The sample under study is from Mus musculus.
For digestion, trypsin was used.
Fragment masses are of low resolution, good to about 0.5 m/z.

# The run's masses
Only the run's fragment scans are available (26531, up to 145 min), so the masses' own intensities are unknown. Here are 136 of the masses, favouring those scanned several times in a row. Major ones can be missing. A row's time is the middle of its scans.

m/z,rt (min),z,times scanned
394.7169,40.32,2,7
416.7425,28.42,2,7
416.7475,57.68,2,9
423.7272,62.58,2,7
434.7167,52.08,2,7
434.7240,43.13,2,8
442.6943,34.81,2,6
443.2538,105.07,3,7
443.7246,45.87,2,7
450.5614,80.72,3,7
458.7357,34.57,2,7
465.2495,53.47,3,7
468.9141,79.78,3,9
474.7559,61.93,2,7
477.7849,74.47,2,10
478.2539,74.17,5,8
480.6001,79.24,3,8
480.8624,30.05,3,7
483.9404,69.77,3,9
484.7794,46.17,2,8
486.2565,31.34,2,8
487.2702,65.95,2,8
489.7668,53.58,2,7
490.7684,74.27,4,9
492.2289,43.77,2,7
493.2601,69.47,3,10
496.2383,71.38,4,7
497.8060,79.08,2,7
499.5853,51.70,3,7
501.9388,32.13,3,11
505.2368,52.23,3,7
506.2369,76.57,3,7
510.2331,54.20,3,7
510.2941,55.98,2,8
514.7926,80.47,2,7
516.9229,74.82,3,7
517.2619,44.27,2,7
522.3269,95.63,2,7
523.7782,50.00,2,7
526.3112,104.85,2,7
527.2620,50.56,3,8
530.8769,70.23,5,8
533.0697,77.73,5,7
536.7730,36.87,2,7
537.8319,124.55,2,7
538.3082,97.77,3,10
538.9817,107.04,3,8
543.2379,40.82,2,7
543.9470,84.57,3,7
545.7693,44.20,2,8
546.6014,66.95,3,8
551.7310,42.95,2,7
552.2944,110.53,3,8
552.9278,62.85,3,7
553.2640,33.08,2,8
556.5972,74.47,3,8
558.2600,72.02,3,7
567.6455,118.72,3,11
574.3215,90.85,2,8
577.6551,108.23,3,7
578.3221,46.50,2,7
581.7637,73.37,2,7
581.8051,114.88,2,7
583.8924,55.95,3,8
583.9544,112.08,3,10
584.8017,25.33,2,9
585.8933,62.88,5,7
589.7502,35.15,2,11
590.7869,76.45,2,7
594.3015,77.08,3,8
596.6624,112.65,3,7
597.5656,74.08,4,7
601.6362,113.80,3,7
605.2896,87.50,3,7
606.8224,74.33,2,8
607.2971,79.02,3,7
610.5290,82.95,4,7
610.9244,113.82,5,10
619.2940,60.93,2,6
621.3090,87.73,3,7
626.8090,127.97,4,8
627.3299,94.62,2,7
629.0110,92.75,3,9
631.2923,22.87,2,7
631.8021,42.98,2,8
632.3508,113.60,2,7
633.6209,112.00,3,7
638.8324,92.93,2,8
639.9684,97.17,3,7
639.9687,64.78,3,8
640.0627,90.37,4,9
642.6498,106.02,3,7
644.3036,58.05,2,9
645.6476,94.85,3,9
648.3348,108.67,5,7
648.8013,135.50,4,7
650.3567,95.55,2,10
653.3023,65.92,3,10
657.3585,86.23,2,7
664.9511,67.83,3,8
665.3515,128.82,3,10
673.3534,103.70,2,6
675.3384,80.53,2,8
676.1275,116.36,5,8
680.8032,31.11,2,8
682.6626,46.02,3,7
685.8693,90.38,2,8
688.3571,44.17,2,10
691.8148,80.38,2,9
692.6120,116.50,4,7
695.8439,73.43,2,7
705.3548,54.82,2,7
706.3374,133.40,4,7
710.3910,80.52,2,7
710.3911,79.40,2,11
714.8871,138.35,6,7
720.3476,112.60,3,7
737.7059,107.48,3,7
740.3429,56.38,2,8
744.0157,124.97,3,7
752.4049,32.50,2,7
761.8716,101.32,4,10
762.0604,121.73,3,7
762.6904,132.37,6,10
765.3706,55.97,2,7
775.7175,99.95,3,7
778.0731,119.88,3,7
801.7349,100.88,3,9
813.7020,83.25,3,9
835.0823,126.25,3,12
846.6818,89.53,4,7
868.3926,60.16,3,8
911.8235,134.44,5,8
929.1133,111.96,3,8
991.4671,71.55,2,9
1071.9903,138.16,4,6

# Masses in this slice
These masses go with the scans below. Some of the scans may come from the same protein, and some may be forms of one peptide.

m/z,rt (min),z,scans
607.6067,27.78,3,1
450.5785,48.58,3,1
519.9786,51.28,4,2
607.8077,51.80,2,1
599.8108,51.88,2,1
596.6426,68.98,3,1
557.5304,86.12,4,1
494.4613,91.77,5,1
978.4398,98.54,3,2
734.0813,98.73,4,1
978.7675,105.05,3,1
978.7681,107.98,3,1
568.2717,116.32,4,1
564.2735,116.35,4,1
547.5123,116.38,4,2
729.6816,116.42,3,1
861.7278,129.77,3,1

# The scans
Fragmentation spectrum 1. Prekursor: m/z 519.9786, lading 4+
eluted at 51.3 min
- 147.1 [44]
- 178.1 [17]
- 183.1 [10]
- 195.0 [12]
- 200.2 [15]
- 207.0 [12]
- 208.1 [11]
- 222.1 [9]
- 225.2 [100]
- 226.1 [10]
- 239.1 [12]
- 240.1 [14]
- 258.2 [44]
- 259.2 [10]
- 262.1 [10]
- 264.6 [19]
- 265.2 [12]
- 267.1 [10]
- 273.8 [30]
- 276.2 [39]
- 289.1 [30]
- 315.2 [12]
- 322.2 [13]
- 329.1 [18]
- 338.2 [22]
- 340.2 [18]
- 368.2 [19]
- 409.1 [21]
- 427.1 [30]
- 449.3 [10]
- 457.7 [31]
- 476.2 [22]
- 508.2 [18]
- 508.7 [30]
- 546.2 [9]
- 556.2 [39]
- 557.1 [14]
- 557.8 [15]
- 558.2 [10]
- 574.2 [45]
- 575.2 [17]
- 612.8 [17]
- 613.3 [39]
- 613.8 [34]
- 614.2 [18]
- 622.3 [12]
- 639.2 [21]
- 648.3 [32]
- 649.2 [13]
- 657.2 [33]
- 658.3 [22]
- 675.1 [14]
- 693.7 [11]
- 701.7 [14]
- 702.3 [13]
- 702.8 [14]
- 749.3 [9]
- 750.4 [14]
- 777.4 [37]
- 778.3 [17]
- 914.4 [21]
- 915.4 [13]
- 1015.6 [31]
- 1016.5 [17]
Ion assignments: y1+ 147.1 | y2+ 276.2 | y4+ 476.2 | y6+ 648.3 | y7+ 777.4 | y8+ 914.4 | y8++ 457.7 | y9+ 1015.6 | y9++ 508.7 | y10++ 557.8 | y11++ 622.3 | y12++ 702.3 | b2+ 225.2 | b3+ 340.2 | b4+ 427.1 | b5+ 574.2 | b6++ 338.2 | y2-H2O+ 258.2 | b5-H2O+ 556.2 | b6-H2O+ 657.2 | a5+ 546.2 | b5-H2O+ isotope 557.1 | b5+ isotope 575.2 | y6+ isotope 649.2 | y7+ isotope 778.3 | y8+ isotope 915.4 | y9+ isotope 1016.5
Best candidate: SHN(deam)SFTC(cam)QVTHEGDTVEK (probable, 95%)
Protein: Ig lambda-2 chain C region (Iglc2, P01844) (or a close relative)

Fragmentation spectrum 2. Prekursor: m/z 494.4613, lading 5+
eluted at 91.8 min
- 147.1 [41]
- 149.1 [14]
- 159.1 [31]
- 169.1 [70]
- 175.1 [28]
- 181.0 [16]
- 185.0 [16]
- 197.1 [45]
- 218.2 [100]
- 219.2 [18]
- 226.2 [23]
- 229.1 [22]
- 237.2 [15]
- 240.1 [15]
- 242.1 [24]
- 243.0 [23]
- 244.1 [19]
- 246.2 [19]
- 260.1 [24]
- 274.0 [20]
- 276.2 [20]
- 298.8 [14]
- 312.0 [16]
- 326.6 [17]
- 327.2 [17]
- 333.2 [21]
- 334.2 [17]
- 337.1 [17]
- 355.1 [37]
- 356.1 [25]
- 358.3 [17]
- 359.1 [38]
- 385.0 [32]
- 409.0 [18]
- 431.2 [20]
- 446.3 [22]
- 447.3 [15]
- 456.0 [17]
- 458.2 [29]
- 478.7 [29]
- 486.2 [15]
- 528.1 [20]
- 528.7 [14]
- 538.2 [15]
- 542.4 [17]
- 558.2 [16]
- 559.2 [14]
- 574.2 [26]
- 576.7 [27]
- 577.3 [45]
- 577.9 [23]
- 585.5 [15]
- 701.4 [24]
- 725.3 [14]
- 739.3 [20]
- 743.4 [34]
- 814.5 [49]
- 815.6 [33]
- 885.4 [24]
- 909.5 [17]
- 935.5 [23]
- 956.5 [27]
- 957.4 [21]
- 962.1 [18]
Ion assignments: y1+ 147.1 | y2+ 218.2 | y3+ 333.2 | y4+ 446.3 | y5+ 574.2 | y8+ 885.4 | y9+ 956.5 | y9++ 478.7 | y11++ 576.7 | y11+++ 385.0 | b2+ 242.1 | b3+ 355.1 | b6+ 743.4 | b7+ 814.5 | a3+ 327.2 | imm. W 159.1 | b7+ isotope 815.6 | y9+ isotope 957.4
Best candidate: LKLWMAAMQQDPVASSHKIDAK (confident, 99%)
Protein: Glutathione S-transferase omega-1 (Gsto1, O09131)

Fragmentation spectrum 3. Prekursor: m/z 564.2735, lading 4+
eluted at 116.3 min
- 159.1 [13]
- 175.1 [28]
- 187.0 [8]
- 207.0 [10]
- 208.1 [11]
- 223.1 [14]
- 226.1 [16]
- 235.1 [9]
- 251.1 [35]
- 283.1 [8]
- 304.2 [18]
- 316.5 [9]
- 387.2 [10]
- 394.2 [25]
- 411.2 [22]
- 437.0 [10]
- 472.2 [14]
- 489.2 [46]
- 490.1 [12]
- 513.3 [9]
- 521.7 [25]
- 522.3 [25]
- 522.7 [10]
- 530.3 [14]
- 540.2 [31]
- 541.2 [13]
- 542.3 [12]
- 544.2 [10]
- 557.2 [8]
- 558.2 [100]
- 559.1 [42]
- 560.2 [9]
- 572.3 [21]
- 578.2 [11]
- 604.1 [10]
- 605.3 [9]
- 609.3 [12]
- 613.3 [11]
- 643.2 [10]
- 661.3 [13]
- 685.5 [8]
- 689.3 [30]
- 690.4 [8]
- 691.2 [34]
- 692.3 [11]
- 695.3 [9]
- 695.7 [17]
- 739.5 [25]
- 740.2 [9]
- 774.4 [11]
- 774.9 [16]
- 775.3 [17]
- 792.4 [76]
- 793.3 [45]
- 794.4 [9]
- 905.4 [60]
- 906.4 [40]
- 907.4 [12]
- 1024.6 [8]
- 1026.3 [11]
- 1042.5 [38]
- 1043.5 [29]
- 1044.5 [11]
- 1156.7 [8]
Ion assignments: y1+ 175.1 | y3+ 489.2 | y4+ 604.1 | y5+ 691.2 | y6+ 792.4 | y7+ 905.4 | y8+ 1042.5 | y8++ 521.7 | y9++ 578.2 | y11++ 695.3 | b2+ 187.0 | y3-NH3+ 472.2 | y6-NH3+ 775.3 | b3-H2O+ 283.1 | b4-H2O+ 411.2 | b5-H2O+ 558.2 | b6-H2O+ 689.3 | y13++ or y6-H2O+ 774.4 | imm. W 159.1 | y3+ isotope 490.1 | b5-H2O+ isotope 559.1 | b6-H2O+ isotope 690.4 | y5+ isotope 692.3 | y6+ isotope 793.3 | y7+ isotope 906.4 | y8+ isotope 1043.5
Best candidate: EGNKFMASSFLHLTSDQWR (confident, 99%)
Protein: Ig lambda-2 chain C region (Iglc2, P01844)

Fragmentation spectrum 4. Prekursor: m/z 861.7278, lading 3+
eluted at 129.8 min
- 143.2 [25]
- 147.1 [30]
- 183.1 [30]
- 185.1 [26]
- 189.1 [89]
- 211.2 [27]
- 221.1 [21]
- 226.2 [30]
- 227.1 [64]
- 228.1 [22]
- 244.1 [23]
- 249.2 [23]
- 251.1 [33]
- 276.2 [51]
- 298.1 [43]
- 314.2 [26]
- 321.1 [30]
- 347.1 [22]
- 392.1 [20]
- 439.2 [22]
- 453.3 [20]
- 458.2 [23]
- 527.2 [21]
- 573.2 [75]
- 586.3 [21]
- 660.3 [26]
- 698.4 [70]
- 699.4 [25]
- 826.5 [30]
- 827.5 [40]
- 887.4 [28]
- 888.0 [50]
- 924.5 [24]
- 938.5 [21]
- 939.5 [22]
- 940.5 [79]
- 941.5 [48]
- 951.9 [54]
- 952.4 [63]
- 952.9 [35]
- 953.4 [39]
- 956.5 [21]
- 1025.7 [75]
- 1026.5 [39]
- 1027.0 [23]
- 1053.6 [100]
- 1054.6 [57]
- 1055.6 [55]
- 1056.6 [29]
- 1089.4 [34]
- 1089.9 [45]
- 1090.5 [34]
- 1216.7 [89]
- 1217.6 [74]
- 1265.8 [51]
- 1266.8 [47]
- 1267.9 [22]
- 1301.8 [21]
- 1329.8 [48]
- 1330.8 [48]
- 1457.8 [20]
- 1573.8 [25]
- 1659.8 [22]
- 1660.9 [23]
Ion assignments: y2+ 189.1 | y6+ 698.4 | y7+ 827.5 | y8+ 924.5 | b3++ 211.2 | b6+ 826.5 | b7+ 940.5 | b8+ 1053.6 | b8++ 527.2 | b9+ 1216.7 | b10+ 1329.8 | b11+ 1457.8 | b13+ 1659.8 | y6+ isotope 699.4 | b7+ isotope 941.5 | b8+ isotope 1054.6 | b9+ isotope 1217.6 | b10+ isotope 1330.8 | b13+ isotope 1660.9
Best candidate: TYREYLNLYLQDSPEAC(cam)DYGL (confident, 99%)
Protein: Glutathione S-transferase omega-1 (Gsto1, O09131)

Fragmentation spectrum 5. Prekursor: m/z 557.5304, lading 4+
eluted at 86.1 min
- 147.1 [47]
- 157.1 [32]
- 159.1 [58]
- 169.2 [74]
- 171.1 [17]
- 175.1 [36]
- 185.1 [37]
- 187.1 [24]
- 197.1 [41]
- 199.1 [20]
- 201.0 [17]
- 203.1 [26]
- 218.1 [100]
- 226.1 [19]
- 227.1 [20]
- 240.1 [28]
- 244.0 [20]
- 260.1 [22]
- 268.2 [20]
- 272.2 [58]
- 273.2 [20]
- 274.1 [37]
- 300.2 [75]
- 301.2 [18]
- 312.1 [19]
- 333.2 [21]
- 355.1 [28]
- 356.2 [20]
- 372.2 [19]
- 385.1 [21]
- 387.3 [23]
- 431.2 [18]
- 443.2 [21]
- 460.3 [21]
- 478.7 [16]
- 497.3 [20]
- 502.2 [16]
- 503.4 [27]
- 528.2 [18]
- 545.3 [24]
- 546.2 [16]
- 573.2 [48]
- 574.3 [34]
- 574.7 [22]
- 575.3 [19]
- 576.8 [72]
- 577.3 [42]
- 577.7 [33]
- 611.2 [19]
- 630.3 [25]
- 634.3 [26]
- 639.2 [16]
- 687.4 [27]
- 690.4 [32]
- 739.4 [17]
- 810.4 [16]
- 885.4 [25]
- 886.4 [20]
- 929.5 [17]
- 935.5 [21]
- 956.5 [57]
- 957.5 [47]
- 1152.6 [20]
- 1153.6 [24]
Against scan 2, the neutral mass is about 241.18 Da lighter. The peaks in common include that scan's y1+, y2+, y3+, y8+, y9+, y11++ and y11+++. Shifted by that mass: that scan's b6+ to 502.2 (b4+ here), b7+ to 573.2 (b5+ here).
Ion assignments: y1+ 147.1 | y2+ 218.1 | y3+ 333.2 | y8+ 885.4 | y8++ 443.2 | y9+ 956.5 | y10++ 528.2 | y11+ 1152.6 | y11++ 576.8 | y11+++ 385.1 | y12++ 634.3 | b2+ 300.2 | b3+ 431.2 | b4+ 502.2 | b5+ 573.2 | y2-NH3+ 201.0 | a2+ 272.2 | a5+ 545.3 | imm. W 159.1
Best candidate: LWMAAMQQDPVASSHKIDAK (confident, 99%)
Protein: Glutathione S-transferase omega-1 (Gsto1, O09131)

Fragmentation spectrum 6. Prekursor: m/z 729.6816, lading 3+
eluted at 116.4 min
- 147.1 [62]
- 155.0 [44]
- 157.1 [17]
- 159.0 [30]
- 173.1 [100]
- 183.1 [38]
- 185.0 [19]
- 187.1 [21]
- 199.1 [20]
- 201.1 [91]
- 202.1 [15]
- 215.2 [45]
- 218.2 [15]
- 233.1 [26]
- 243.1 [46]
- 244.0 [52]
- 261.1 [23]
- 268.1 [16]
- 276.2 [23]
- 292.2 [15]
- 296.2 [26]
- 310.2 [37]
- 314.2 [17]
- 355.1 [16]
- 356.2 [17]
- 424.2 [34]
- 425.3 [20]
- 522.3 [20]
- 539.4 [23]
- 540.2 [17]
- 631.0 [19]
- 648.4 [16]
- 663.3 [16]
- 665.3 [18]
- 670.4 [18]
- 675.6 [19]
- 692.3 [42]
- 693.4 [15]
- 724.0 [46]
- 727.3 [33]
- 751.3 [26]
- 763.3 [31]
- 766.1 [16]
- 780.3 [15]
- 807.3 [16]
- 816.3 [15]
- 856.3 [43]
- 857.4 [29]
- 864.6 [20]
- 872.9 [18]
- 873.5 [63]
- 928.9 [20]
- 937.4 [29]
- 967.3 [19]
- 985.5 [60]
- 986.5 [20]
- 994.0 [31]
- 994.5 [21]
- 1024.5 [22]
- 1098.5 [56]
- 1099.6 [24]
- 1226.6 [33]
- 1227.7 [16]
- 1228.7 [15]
Ion assignments: y1+ 147.1 | y2+ 310.2 | y3+ 424.2 | y5+ 670.4 | y6+ 727.3 | y7+ 856.3 | y8+ 985.5 | y9+ 1098.5 | y10+ 1226.6 | y12++ 751.3 | y14++ 872.9 | y15++ 937.4 | y16++ 994.0 | b2+ 201.1 | b3+ 314.2 | y2-H2O+ 292.2 | y4-NH3+ 522.3 | b3-H2O+ 296.2 | a2+ 173.1 | precursor-H2O+++ 724.0 | y7+ isotope 857.4 | y8+ isotope 986.5 | y9+ isotope 1099.6 | y10+ isotope 1227.7
Best candidate: EALENEFKKLEEGMDNYK (confident, 99%)
Protein: Glutathione S-transferase omega-1 (Gsto1, O09131)

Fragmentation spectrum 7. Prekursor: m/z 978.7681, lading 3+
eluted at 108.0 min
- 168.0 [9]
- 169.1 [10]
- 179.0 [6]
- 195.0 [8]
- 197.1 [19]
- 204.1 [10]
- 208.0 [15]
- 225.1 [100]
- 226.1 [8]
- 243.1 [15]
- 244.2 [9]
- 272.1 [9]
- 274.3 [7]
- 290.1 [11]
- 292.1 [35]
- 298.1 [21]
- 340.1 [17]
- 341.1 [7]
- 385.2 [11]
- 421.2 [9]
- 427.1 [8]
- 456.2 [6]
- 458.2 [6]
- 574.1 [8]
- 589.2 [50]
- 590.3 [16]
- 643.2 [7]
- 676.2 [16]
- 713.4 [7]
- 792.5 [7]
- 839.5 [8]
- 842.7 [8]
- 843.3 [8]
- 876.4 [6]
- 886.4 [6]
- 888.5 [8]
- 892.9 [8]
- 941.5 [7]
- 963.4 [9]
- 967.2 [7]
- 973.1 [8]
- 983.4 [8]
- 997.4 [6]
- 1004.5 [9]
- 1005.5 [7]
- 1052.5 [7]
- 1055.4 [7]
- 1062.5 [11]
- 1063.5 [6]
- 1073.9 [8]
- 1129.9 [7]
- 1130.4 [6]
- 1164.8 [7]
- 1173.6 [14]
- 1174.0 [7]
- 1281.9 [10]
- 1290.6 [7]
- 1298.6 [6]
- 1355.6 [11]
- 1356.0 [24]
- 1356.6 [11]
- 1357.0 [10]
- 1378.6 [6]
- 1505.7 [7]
Relative to scan 1, the neutral mass is about 857.40 Da heavier. Recurring here: scan 1's b2+, b3+, b4+ and b5+. Moved by the same mass, divided by the ion's charge: scan 1's y1+ to 1004.5 (y9+ here), y6+ to 1505.7 (y14+ here), y8++ to 886.4 (y16++ here).
Ion assignments: y2+ 292.1 | y3+ 421.2 | y5+ 589.2 | y6+ 676.2 | y8+ 876.4 | y9+ 1004.5 | y14+ 1505.7 | y16++ 886.4 | y24++ 1356.0 | b2+ 225.1 | b3+ 340.1 | b4+ 427.1 | b5+ 574.1 | b8+ 963.4 | b9+ 1062.5 | b19++ 1073.9 | b21++ 1173.6 | b2-NH3+ 208.0 | b14-H2O++ 792.5 | a2+ 197.1 | b15-NH3++ or b15-H2O++ 843.3 | y5+ isotope 590.3 | y9+ isotope 1005.5 | b9+ isotope 1063.5
Best candidate: SHN(deam)SFTC(cam)QVTHEGDTVEKSLSPAEC(cam)L (confident, 98%)
Protein: Ig lambda-2 chain C region (Iglc2, P01844) (or a close relative)

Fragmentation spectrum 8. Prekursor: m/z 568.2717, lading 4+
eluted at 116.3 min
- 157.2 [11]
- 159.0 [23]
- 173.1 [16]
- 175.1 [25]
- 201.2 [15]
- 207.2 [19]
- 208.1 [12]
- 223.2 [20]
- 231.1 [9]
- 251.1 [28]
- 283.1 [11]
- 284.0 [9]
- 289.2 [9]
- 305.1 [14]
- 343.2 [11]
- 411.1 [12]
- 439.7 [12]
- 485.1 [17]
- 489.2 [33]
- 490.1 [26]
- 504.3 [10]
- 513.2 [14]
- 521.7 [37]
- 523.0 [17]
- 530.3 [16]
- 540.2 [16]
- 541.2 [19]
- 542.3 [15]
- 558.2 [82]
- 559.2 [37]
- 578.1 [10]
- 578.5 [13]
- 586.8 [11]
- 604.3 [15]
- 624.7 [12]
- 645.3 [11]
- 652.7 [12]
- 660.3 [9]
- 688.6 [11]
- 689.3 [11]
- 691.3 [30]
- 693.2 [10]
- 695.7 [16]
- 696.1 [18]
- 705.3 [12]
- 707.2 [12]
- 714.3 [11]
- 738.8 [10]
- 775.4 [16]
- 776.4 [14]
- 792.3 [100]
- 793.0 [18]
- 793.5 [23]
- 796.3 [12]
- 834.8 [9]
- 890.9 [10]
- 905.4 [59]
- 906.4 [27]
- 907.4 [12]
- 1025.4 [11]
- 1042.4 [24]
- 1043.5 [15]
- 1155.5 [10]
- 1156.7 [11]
Compared with scan 3, this peptide measures about 15.99 Da heavier. Shared peaks include scan 3's y1+, y3+, y4+, y5+, y6+, y7+, y8++ and y9++.
Ion assignments: y1+ 175.1 | y3+ 489.2 | y4+ 604.3 | y5+ 691.3 | y6+ 792.3 | y7+ 905.4 | y8++ 521.7 | y9+ 1155.5 | y9++ 578.5 | y12++ 738.8 | y8-NH3+ 1025.4 | b3-H2O+ 283.1 | b4-H2O+ 411.1 | b6-H2O+ 705.3 | b10++ or b5-H2O+ 558.2 | y8+ or y17++ 1042.4 | imm. W 159.0 | y7+ isotope 906.4
Best candidate: EGNKFM(ox)ASSFLHLTSDQWR (confident, 99%)
Protein: Ig lambda-2 chain C region (Iglc2, P01844)

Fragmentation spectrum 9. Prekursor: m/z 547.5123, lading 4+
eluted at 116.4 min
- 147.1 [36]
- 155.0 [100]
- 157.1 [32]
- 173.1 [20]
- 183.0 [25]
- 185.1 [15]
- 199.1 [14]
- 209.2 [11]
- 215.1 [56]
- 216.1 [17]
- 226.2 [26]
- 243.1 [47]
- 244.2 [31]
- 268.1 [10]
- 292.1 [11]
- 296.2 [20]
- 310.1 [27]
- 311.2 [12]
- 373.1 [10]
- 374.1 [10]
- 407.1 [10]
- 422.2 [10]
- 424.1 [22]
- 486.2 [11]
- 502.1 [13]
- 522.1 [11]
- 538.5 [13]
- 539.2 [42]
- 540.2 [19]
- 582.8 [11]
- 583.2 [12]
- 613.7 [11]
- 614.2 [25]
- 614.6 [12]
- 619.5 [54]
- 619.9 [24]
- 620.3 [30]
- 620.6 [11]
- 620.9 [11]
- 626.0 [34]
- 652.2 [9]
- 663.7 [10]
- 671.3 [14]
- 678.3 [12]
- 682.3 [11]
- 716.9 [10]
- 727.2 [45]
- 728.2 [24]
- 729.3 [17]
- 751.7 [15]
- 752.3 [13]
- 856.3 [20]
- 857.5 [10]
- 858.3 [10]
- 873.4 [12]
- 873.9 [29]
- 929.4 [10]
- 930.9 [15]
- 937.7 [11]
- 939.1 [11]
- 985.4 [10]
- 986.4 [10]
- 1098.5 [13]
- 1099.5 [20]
Same neutral mass as scan 6, in a different charge state and at about the same time. The peaks in common include that scan's y1+, y2+, y3+, y6+, y7+ and y9+.
Ion assignments: y1+ 147.1 | y2+ 310.1 | y3+ 424.1 | y4+ 539.2 | y6+ 727.2 | y7+ 856.3 | y9+ 1098.5 | y10++ 614.2 | y2-H2O+ 292.1 | y3-NH3+ 407.1 | y4-NH3+ 522.1 | y5-H2O+ 652.2 | b2-H2O+ 183.0 | y14++ or b15-H2O++ 873.4 | y6+ isotope 728.2
Best candidate: EALENEFKKLEEGMDNYK (confident, 99%)
Protein: Glutathione S-transferase omega-1 (Gsto1, O09131)

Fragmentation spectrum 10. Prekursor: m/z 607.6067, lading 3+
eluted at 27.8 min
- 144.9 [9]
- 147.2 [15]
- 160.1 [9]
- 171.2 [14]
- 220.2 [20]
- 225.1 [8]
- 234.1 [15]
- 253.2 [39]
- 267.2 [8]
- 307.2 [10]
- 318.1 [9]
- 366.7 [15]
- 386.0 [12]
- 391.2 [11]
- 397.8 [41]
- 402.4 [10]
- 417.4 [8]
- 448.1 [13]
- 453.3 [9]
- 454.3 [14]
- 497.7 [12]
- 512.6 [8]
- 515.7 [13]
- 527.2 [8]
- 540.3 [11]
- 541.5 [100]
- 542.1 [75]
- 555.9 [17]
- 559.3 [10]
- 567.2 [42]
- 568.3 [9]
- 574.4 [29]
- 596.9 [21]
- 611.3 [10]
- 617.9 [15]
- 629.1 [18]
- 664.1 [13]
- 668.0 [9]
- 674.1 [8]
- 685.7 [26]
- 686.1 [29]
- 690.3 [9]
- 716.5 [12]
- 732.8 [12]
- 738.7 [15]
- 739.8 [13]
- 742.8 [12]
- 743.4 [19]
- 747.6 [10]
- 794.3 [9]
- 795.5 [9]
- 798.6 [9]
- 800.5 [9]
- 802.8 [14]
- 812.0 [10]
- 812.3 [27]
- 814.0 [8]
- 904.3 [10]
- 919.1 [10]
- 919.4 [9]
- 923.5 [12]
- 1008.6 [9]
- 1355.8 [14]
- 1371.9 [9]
Ion assignments: y1+ 147.2 | y2+ 307.2 | y4+ 567.2 | y6+ 794.3 | y6++ 397.8 | y7+ 923.5 | y9++ 541.5 | y11++ 686.1 | y12++ 743.4 | y13++ 812.3 | b5+ 611.3 | a2+ 171.2 | y7-H2O++ or y3-NH3+ 453.3 | y4+ isotope 568.3
Best candidate: VVHDC(cam)EGTEARPYC(cam)K (confident, 99%)
Protein: Vascular endothelial growth factor receptor 3 (Flt4, P35917)

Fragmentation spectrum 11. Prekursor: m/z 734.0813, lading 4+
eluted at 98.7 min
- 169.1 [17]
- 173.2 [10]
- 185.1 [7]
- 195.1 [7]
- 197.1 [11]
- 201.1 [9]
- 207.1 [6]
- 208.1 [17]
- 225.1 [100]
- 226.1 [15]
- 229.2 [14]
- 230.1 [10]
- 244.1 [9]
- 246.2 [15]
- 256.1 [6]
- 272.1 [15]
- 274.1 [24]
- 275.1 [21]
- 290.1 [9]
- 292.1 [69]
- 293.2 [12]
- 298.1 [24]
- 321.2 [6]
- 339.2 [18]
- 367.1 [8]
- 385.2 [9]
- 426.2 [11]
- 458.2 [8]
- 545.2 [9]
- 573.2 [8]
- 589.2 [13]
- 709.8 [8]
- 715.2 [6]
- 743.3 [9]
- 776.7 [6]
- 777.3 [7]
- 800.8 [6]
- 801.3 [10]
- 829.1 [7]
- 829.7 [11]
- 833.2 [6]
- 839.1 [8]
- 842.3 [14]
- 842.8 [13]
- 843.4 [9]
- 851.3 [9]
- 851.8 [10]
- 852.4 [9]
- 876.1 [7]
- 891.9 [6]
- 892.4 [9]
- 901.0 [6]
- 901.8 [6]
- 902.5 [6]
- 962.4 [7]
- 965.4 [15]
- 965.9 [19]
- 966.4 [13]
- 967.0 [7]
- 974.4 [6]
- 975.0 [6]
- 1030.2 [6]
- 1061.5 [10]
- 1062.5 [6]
Relative to scan 7, the neutral mass is about 0.99 Da lighter. Recurring here: scan 7's b2+, y2+ and y5+.
Ion assignments: y2+ 292.1 | y5+ 589.2 | b2+ 225.1 | b3+ 339.2 | b4+ 426.2 | b5+ 573.2 | b8+ 962.4 | b9+ 1061.5 | b13++ 743.3 | b14++ 800.8 | b15++ 851.8 | b16++ 901.0 | b17++ 965.4 | y2-H2O+ 274.1 | b2-H2O+ 207.1 | b3-H2O+ 321.2 | a2+ 197.1 | b9+ isotope 1062.5
Best candidate: SHNSFTC(cam)QVTHEGDTVEKSLSPAEC(cam)L (confident, 99%)
Protein: Ig lambda-2 chain C region (Iglc2, P01844) (or a close relative)

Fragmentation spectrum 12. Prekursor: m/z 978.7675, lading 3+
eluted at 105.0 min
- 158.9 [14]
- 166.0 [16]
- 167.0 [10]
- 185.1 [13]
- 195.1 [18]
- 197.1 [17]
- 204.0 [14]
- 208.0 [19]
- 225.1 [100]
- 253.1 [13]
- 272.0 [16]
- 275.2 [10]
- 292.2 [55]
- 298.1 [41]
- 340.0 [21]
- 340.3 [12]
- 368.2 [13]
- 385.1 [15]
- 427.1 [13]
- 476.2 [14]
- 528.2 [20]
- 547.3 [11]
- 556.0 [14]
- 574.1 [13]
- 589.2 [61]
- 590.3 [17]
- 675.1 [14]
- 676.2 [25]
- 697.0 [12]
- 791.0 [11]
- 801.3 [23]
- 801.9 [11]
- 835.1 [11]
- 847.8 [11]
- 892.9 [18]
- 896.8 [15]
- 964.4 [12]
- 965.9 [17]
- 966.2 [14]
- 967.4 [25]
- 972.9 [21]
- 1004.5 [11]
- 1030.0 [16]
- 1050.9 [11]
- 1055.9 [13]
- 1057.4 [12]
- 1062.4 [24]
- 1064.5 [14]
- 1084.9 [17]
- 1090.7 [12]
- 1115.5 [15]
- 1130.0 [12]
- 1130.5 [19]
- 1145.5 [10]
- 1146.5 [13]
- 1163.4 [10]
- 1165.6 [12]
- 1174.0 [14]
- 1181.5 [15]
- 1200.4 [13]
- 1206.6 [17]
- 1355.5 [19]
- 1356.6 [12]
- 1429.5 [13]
The same precursor as scan 7, but 3 min earlier. The peaks in common include that scan's b5+, b9+, b21++, y2+, y5+, y6+, y9+ and y24++.
Ion assignments: y2+ 292.2 | y5+ 589.2 | y6+ 676.2 | y9+ 1004.5 | y19++ 1050.9 | y24++ 1355.5 | b2+ 225.1 | b3+ 340.0 | b4+ 427.1 | b5+ 574.1 | b6+ 675.1 | b7+ 835.1 | b9+ 1062.4 | b10+ 1163.4 | b12+ 1429.5 | b14++ 801.3 | b17++ 965.9 | b18++ 1030.0 | b20++ 1130.0 | b21++ 1174.0 | y10-H2O+ 1115.5 | b10-H2O+ 1145.5 | b19-H2O++ 1064.5 | a2+ 197.1 | precursor-H2O+++ 972.9 | y5+ isotope 590.3
Best candidate: SHN(deam)SFTC(cam)QVTHEGDTVEKSLSPAEC(cam)L (confident, 99%)
Protein: Ig lambda-2 chain C region (Iglc2, P01844) (or a close relative)

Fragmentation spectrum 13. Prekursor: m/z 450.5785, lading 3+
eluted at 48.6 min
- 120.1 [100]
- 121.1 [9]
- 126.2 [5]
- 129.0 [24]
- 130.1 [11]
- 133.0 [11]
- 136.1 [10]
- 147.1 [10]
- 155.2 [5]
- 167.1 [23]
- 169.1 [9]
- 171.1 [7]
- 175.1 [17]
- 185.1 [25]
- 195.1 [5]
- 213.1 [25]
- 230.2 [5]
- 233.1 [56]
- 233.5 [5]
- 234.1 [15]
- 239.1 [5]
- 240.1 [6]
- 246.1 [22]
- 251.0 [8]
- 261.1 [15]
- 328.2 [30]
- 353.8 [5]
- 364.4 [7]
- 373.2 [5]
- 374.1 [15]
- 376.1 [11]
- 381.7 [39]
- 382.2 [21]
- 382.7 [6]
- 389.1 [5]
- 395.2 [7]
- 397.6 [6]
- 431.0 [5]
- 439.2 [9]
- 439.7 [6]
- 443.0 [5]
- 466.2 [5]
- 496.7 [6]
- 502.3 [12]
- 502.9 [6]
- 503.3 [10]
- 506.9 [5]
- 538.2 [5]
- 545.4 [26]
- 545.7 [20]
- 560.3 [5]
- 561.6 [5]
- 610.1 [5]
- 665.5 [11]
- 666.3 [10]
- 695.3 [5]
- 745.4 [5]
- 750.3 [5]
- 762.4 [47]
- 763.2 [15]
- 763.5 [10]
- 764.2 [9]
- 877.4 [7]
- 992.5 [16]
Ion assignments: y1+ 175.1 | y2+ 246.1 | y3+ 374.1 | y4+ 502.3 | y6+ 762.4 | y6++ 381.7 | y7+ 877.4 | y7++ 439.2 | y8+ 992.5 | y8++ 496.7 | y9++ 545.4 | b2+ 261.1 | y6-NH3+ 745.4 | a2+ 233.1 | imm. F 120.1 | imm. Y 136.1 | y6+ isotope 763.2
Best candidate: LFPDDPYKKAR (confident, 99%)
Protein: Glutathione S-transferase omega-1 (Gsto1, O09131)

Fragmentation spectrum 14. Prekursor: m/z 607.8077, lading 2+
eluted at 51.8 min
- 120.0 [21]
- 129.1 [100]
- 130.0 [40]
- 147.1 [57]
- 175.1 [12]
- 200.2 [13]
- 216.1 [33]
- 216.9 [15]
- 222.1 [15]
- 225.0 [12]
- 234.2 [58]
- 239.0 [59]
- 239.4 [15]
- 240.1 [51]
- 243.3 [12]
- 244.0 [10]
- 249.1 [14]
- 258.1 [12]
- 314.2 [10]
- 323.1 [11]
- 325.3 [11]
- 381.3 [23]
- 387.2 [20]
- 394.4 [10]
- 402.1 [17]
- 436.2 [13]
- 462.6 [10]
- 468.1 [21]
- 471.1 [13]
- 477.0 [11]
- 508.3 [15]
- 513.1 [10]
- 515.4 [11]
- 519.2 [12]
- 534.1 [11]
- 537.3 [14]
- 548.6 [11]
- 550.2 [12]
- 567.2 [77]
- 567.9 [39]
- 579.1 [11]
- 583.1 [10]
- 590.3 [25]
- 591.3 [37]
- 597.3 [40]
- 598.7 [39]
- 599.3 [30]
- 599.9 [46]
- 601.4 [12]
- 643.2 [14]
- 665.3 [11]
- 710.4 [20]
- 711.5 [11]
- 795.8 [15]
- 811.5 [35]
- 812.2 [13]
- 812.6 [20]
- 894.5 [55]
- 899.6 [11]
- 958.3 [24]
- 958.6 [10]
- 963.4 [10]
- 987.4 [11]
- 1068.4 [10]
Ion assignments: y1+ 147.1 | y2+ 234.2 | y3+ 381.3 | y4+ 468.1 | y5+ 597.3 | y6+ 710.4 | y7+ 811.5 | y1-H2O+ 129.1 | y2-H2O+ 216.1 | b3-NH3+ 387.2 | b5-NH3+ 601.4 | b8-H2O+ 963.4 | a5+ 590.3 | precursor-H2O++ 598.7 | imm. F 120.0 | y6+ isotope 711.5
Best candidate: QKM(ox)TLESFSK (confident, 99%)
Protein: Glutathione S-transferase omega-1 (Gsto1, O09131)

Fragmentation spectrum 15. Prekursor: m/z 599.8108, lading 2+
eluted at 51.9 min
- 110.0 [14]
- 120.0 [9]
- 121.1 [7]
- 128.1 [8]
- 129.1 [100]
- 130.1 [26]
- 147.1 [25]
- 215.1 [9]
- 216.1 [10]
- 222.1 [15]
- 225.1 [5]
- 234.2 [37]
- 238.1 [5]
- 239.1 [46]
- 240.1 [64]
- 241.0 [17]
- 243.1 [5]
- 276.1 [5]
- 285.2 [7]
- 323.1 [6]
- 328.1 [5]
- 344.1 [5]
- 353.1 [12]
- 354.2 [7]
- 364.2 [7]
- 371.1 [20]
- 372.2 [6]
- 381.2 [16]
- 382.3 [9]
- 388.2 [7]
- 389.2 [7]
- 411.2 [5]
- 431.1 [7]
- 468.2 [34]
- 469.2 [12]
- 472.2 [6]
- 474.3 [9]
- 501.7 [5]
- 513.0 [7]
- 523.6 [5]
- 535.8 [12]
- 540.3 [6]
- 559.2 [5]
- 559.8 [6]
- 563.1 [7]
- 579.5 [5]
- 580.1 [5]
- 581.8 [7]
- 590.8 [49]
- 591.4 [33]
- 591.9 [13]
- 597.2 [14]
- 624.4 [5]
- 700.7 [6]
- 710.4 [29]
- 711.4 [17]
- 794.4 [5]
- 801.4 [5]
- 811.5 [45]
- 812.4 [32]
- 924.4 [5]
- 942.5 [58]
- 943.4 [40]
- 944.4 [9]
Relative to scan 14, this peptide measures about 15.99 Da lighter. The peaks in common include that scan's y1+, y2+, y3+, y4+, y5+, y6+ and y7+.
Ion assignments: y1+ 147.1 | y2+ 234.2 | y3+ 381.2 | y4+ 468.2 | y5+ 597.2 | y6+ 710.4 | y7+ 811.5 | y8+ 942.5 | y9++ 535.8 | b3+ 388.2 | y1-H2O+ 129.1 | y2-H2O+ 216.1 | y3-NH3+ 364.2 | y7-NH3+ 794.4 | y8-H2O+ 924.4 | b2-H2O+ 239.1 | b2-NH3+ 240.1 | b3-NH3+ 371.1 | b4-NH3+ 472.2 | b7-NH3+ 801.4 | precursor-H2O++ 590.8 | imm. F 120.0 | b3-NH3+ isotope 372.2 | y4+ isotope 469.2 | y6+ isotope 711.4 | y8+ isotope 943.4
Best candidate: QKMTLESFSK (confident, 99%)
Protein: Glutathione S-transferase omega-1 (Gsto1, O09131)

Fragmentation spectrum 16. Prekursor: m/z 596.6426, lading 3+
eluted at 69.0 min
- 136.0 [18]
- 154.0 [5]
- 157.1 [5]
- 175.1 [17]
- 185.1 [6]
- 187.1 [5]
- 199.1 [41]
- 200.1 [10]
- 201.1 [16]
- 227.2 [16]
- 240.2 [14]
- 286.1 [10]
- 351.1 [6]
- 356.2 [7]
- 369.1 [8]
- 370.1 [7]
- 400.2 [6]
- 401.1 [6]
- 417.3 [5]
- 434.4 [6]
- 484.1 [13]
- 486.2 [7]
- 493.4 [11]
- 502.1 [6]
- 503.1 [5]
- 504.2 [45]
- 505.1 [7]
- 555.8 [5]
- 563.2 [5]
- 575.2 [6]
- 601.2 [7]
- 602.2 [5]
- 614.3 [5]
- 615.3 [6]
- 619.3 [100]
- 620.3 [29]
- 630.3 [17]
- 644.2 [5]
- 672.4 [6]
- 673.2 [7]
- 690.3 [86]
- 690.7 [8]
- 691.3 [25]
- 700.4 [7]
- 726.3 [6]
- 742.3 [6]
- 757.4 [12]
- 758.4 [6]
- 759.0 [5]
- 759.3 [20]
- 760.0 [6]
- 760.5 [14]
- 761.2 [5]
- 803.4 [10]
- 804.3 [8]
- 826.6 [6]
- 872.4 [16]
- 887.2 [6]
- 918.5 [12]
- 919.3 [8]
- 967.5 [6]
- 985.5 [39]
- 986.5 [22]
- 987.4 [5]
Ion assignments: y1+ 175.1 | y3+ 417.3 | y4+ 504.2 | y5+ 619.3 | y6+ 690.3 | y7+ 803.4 | y8+ 918.5 | b2+ 227.2 | b3+ 356.2 | b6+ 700.4 | b7+ 757.4 | b9+ 985.5 | b9++ 493.4 | y1-H2O+ 157.1 | y2-NH3+ 286.1 | y5-H2O+ 601.2 | b9-H2O+ 967.5 | a2+ 199.1 | y4+ isotope 505.1 | y5+ isotope 620.3 | b7+ isotope 758.4 | y8+ isotope 919.3 | b9+ isotope 986.5
Best candidate: LLEKESGIDLADSNQR (confident, 99%)
Protein: Vascular endothelial growth factor receptor 3 (Flt4, P35917)

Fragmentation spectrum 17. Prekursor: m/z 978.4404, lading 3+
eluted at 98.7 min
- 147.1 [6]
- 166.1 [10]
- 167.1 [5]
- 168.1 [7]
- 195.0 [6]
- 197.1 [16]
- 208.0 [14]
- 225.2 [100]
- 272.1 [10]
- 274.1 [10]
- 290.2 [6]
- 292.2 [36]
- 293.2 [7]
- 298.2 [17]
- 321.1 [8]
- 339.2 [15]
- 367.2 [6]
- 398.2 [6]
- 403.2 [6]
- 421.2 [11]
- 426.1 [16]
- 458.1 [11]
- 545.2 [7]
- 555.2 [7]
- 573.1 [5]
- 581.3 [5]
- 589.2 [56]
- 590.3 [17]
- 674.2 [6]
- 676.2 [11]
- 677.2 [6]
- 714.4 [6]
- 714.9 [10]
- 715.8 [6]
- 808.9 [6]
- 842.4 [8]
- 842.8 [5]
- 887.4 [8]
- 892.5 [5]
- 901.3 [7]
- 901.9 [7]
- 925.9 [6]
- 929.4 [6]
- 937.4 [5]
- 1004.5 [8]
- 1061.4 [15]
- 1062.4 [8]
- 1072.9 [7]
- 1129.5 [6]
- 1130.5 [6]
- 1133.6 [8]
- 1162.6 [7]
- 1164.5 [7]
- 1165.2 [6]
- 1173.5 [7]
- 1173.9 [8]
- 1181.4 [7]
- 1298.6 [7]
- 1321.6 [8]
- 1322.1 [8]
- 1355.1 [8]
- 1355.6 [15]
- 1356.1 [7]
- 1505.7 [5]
Same neutral mass as scan 11, in a different charge state and at about the same time. Shared peaks include that scan's b2+, b3+, b4+, b9+, y2+ and y5+.
Ion assignments: y2+ 292.2 | y3+ 421.2 | y5+ 589.2 | y6+ 676.2 | y9+ 1004.5 | y10+ 1133.6 | y14+ 1505.7 | y20++ 1130.5 | y23++ 1298.6 | y24++ 1355.6 | b2+ 225.2 | b3+ 339.2 | b4+ 426.1 | b6+ 674.2 | b9+ 1061.4 | b10+ 1162.6 | b12++ 714.9 | b19++ 1072.9 | b20++ 1129.5 | b24++ 1321.6 | y2-H2O+ 274.1 | y3-H2O+ 403.2 | b2-NH3+ 208.0 | b3-H2O+ 321.1 | b5-H2O+ 555.2 | b15-H2O++ 842.4 | a2+ 197.1 | a4+ 398.2 | a5+ 545.2 | y5+ isotope 590.3 | y6+ isotope 677.2 | b9+ isotope 1062.4
Best candidate: SHNSFTC(cam)QVTHEGDTVEKSLSPAEC(cam)L (confident, 99%)
Protein: Ig lambda-2 chain C region (Iglc2, P01844) (or a close relative)

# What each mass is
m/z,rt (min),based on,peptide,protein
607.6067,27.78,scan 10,VVHDC(cam)EGTEARPYC(cam)K,Flt4
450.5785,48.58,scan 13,LFPDDPYKKAR,Gsto1
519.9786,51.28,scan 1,SHN(deam)SFTC(cam)QVTHEGDTVEK,Iglc2 (or a close relative)
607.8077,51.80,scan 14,QKM(ox)TLESFSK,Gsto1
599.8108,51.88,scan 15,QKMTLESFSK,Gsto1
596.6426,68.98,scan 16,LLEKESGIDLADSNQR,Flt4
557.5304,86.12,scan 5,LWMAAMQQDPVASSHKIDAK,Gsto1
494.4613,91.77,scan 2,LKLWMAAMQQDPVASSHKIDAK,Gsto1
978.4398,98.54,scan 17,SHNSFTC(cam)QVTHEGDTVEKSLSPAEC(cam)L,Iglc2 (or a close relative)
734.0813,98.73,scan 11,SHNSFTC(cam)QVTHEGDTVEKSLSPAEC(cam)L,Iglc2 (or a close relative)
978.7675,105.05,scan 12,SHN(deam)SFTC(cam)QVTHEGDTVEKSLSPAEC(cam)L,Iglc2 (or a close relative)
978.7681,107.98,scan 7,SHN(deam)SFTC(cam)QVTHEGDTVEKSLSPAEC(cam)L,Iglc2 (or a close relative)
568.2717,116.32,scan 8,EGNKFM(ox)ASSFLHLTSDQWR,Iglc2
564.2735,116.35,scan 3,EGNKFMASSFLHLTSDQWR,Iglc2
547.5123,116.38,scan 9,EALENEFKKLEEGMDNYK,Gsto1
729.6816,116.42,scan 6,EALENEFKKLEEGMDNYK,Gsto1
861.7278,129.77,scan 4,TYREYLNLYLQDSPEAC(cam)DYGL,Gsto1

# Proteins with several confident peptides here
- Scans 1, 3, 7, 8, 11, 12 and 17: 3 peptides of Ig lambda-2 chain C region (Iglc2, P01844). These scans cover residues 60-104 of its 104 residues. 2 of the peptides could also come from a close relative.
- Scans 2, 4, 5, 6, 9, 13, 14 and 15: 6 peptides of Glutathione S-transferase omega-1 (Gsto1, O09131). These scans cover residues 102-122, 144-161 and 198-240 of its 240 residues.
- Scans 10 and 16: 2 peptides of Vascular endothelial growth factor receptor 3 (Flt4, P35917). These scans cover residues 80-94 and 717-732 of its 1363 residues.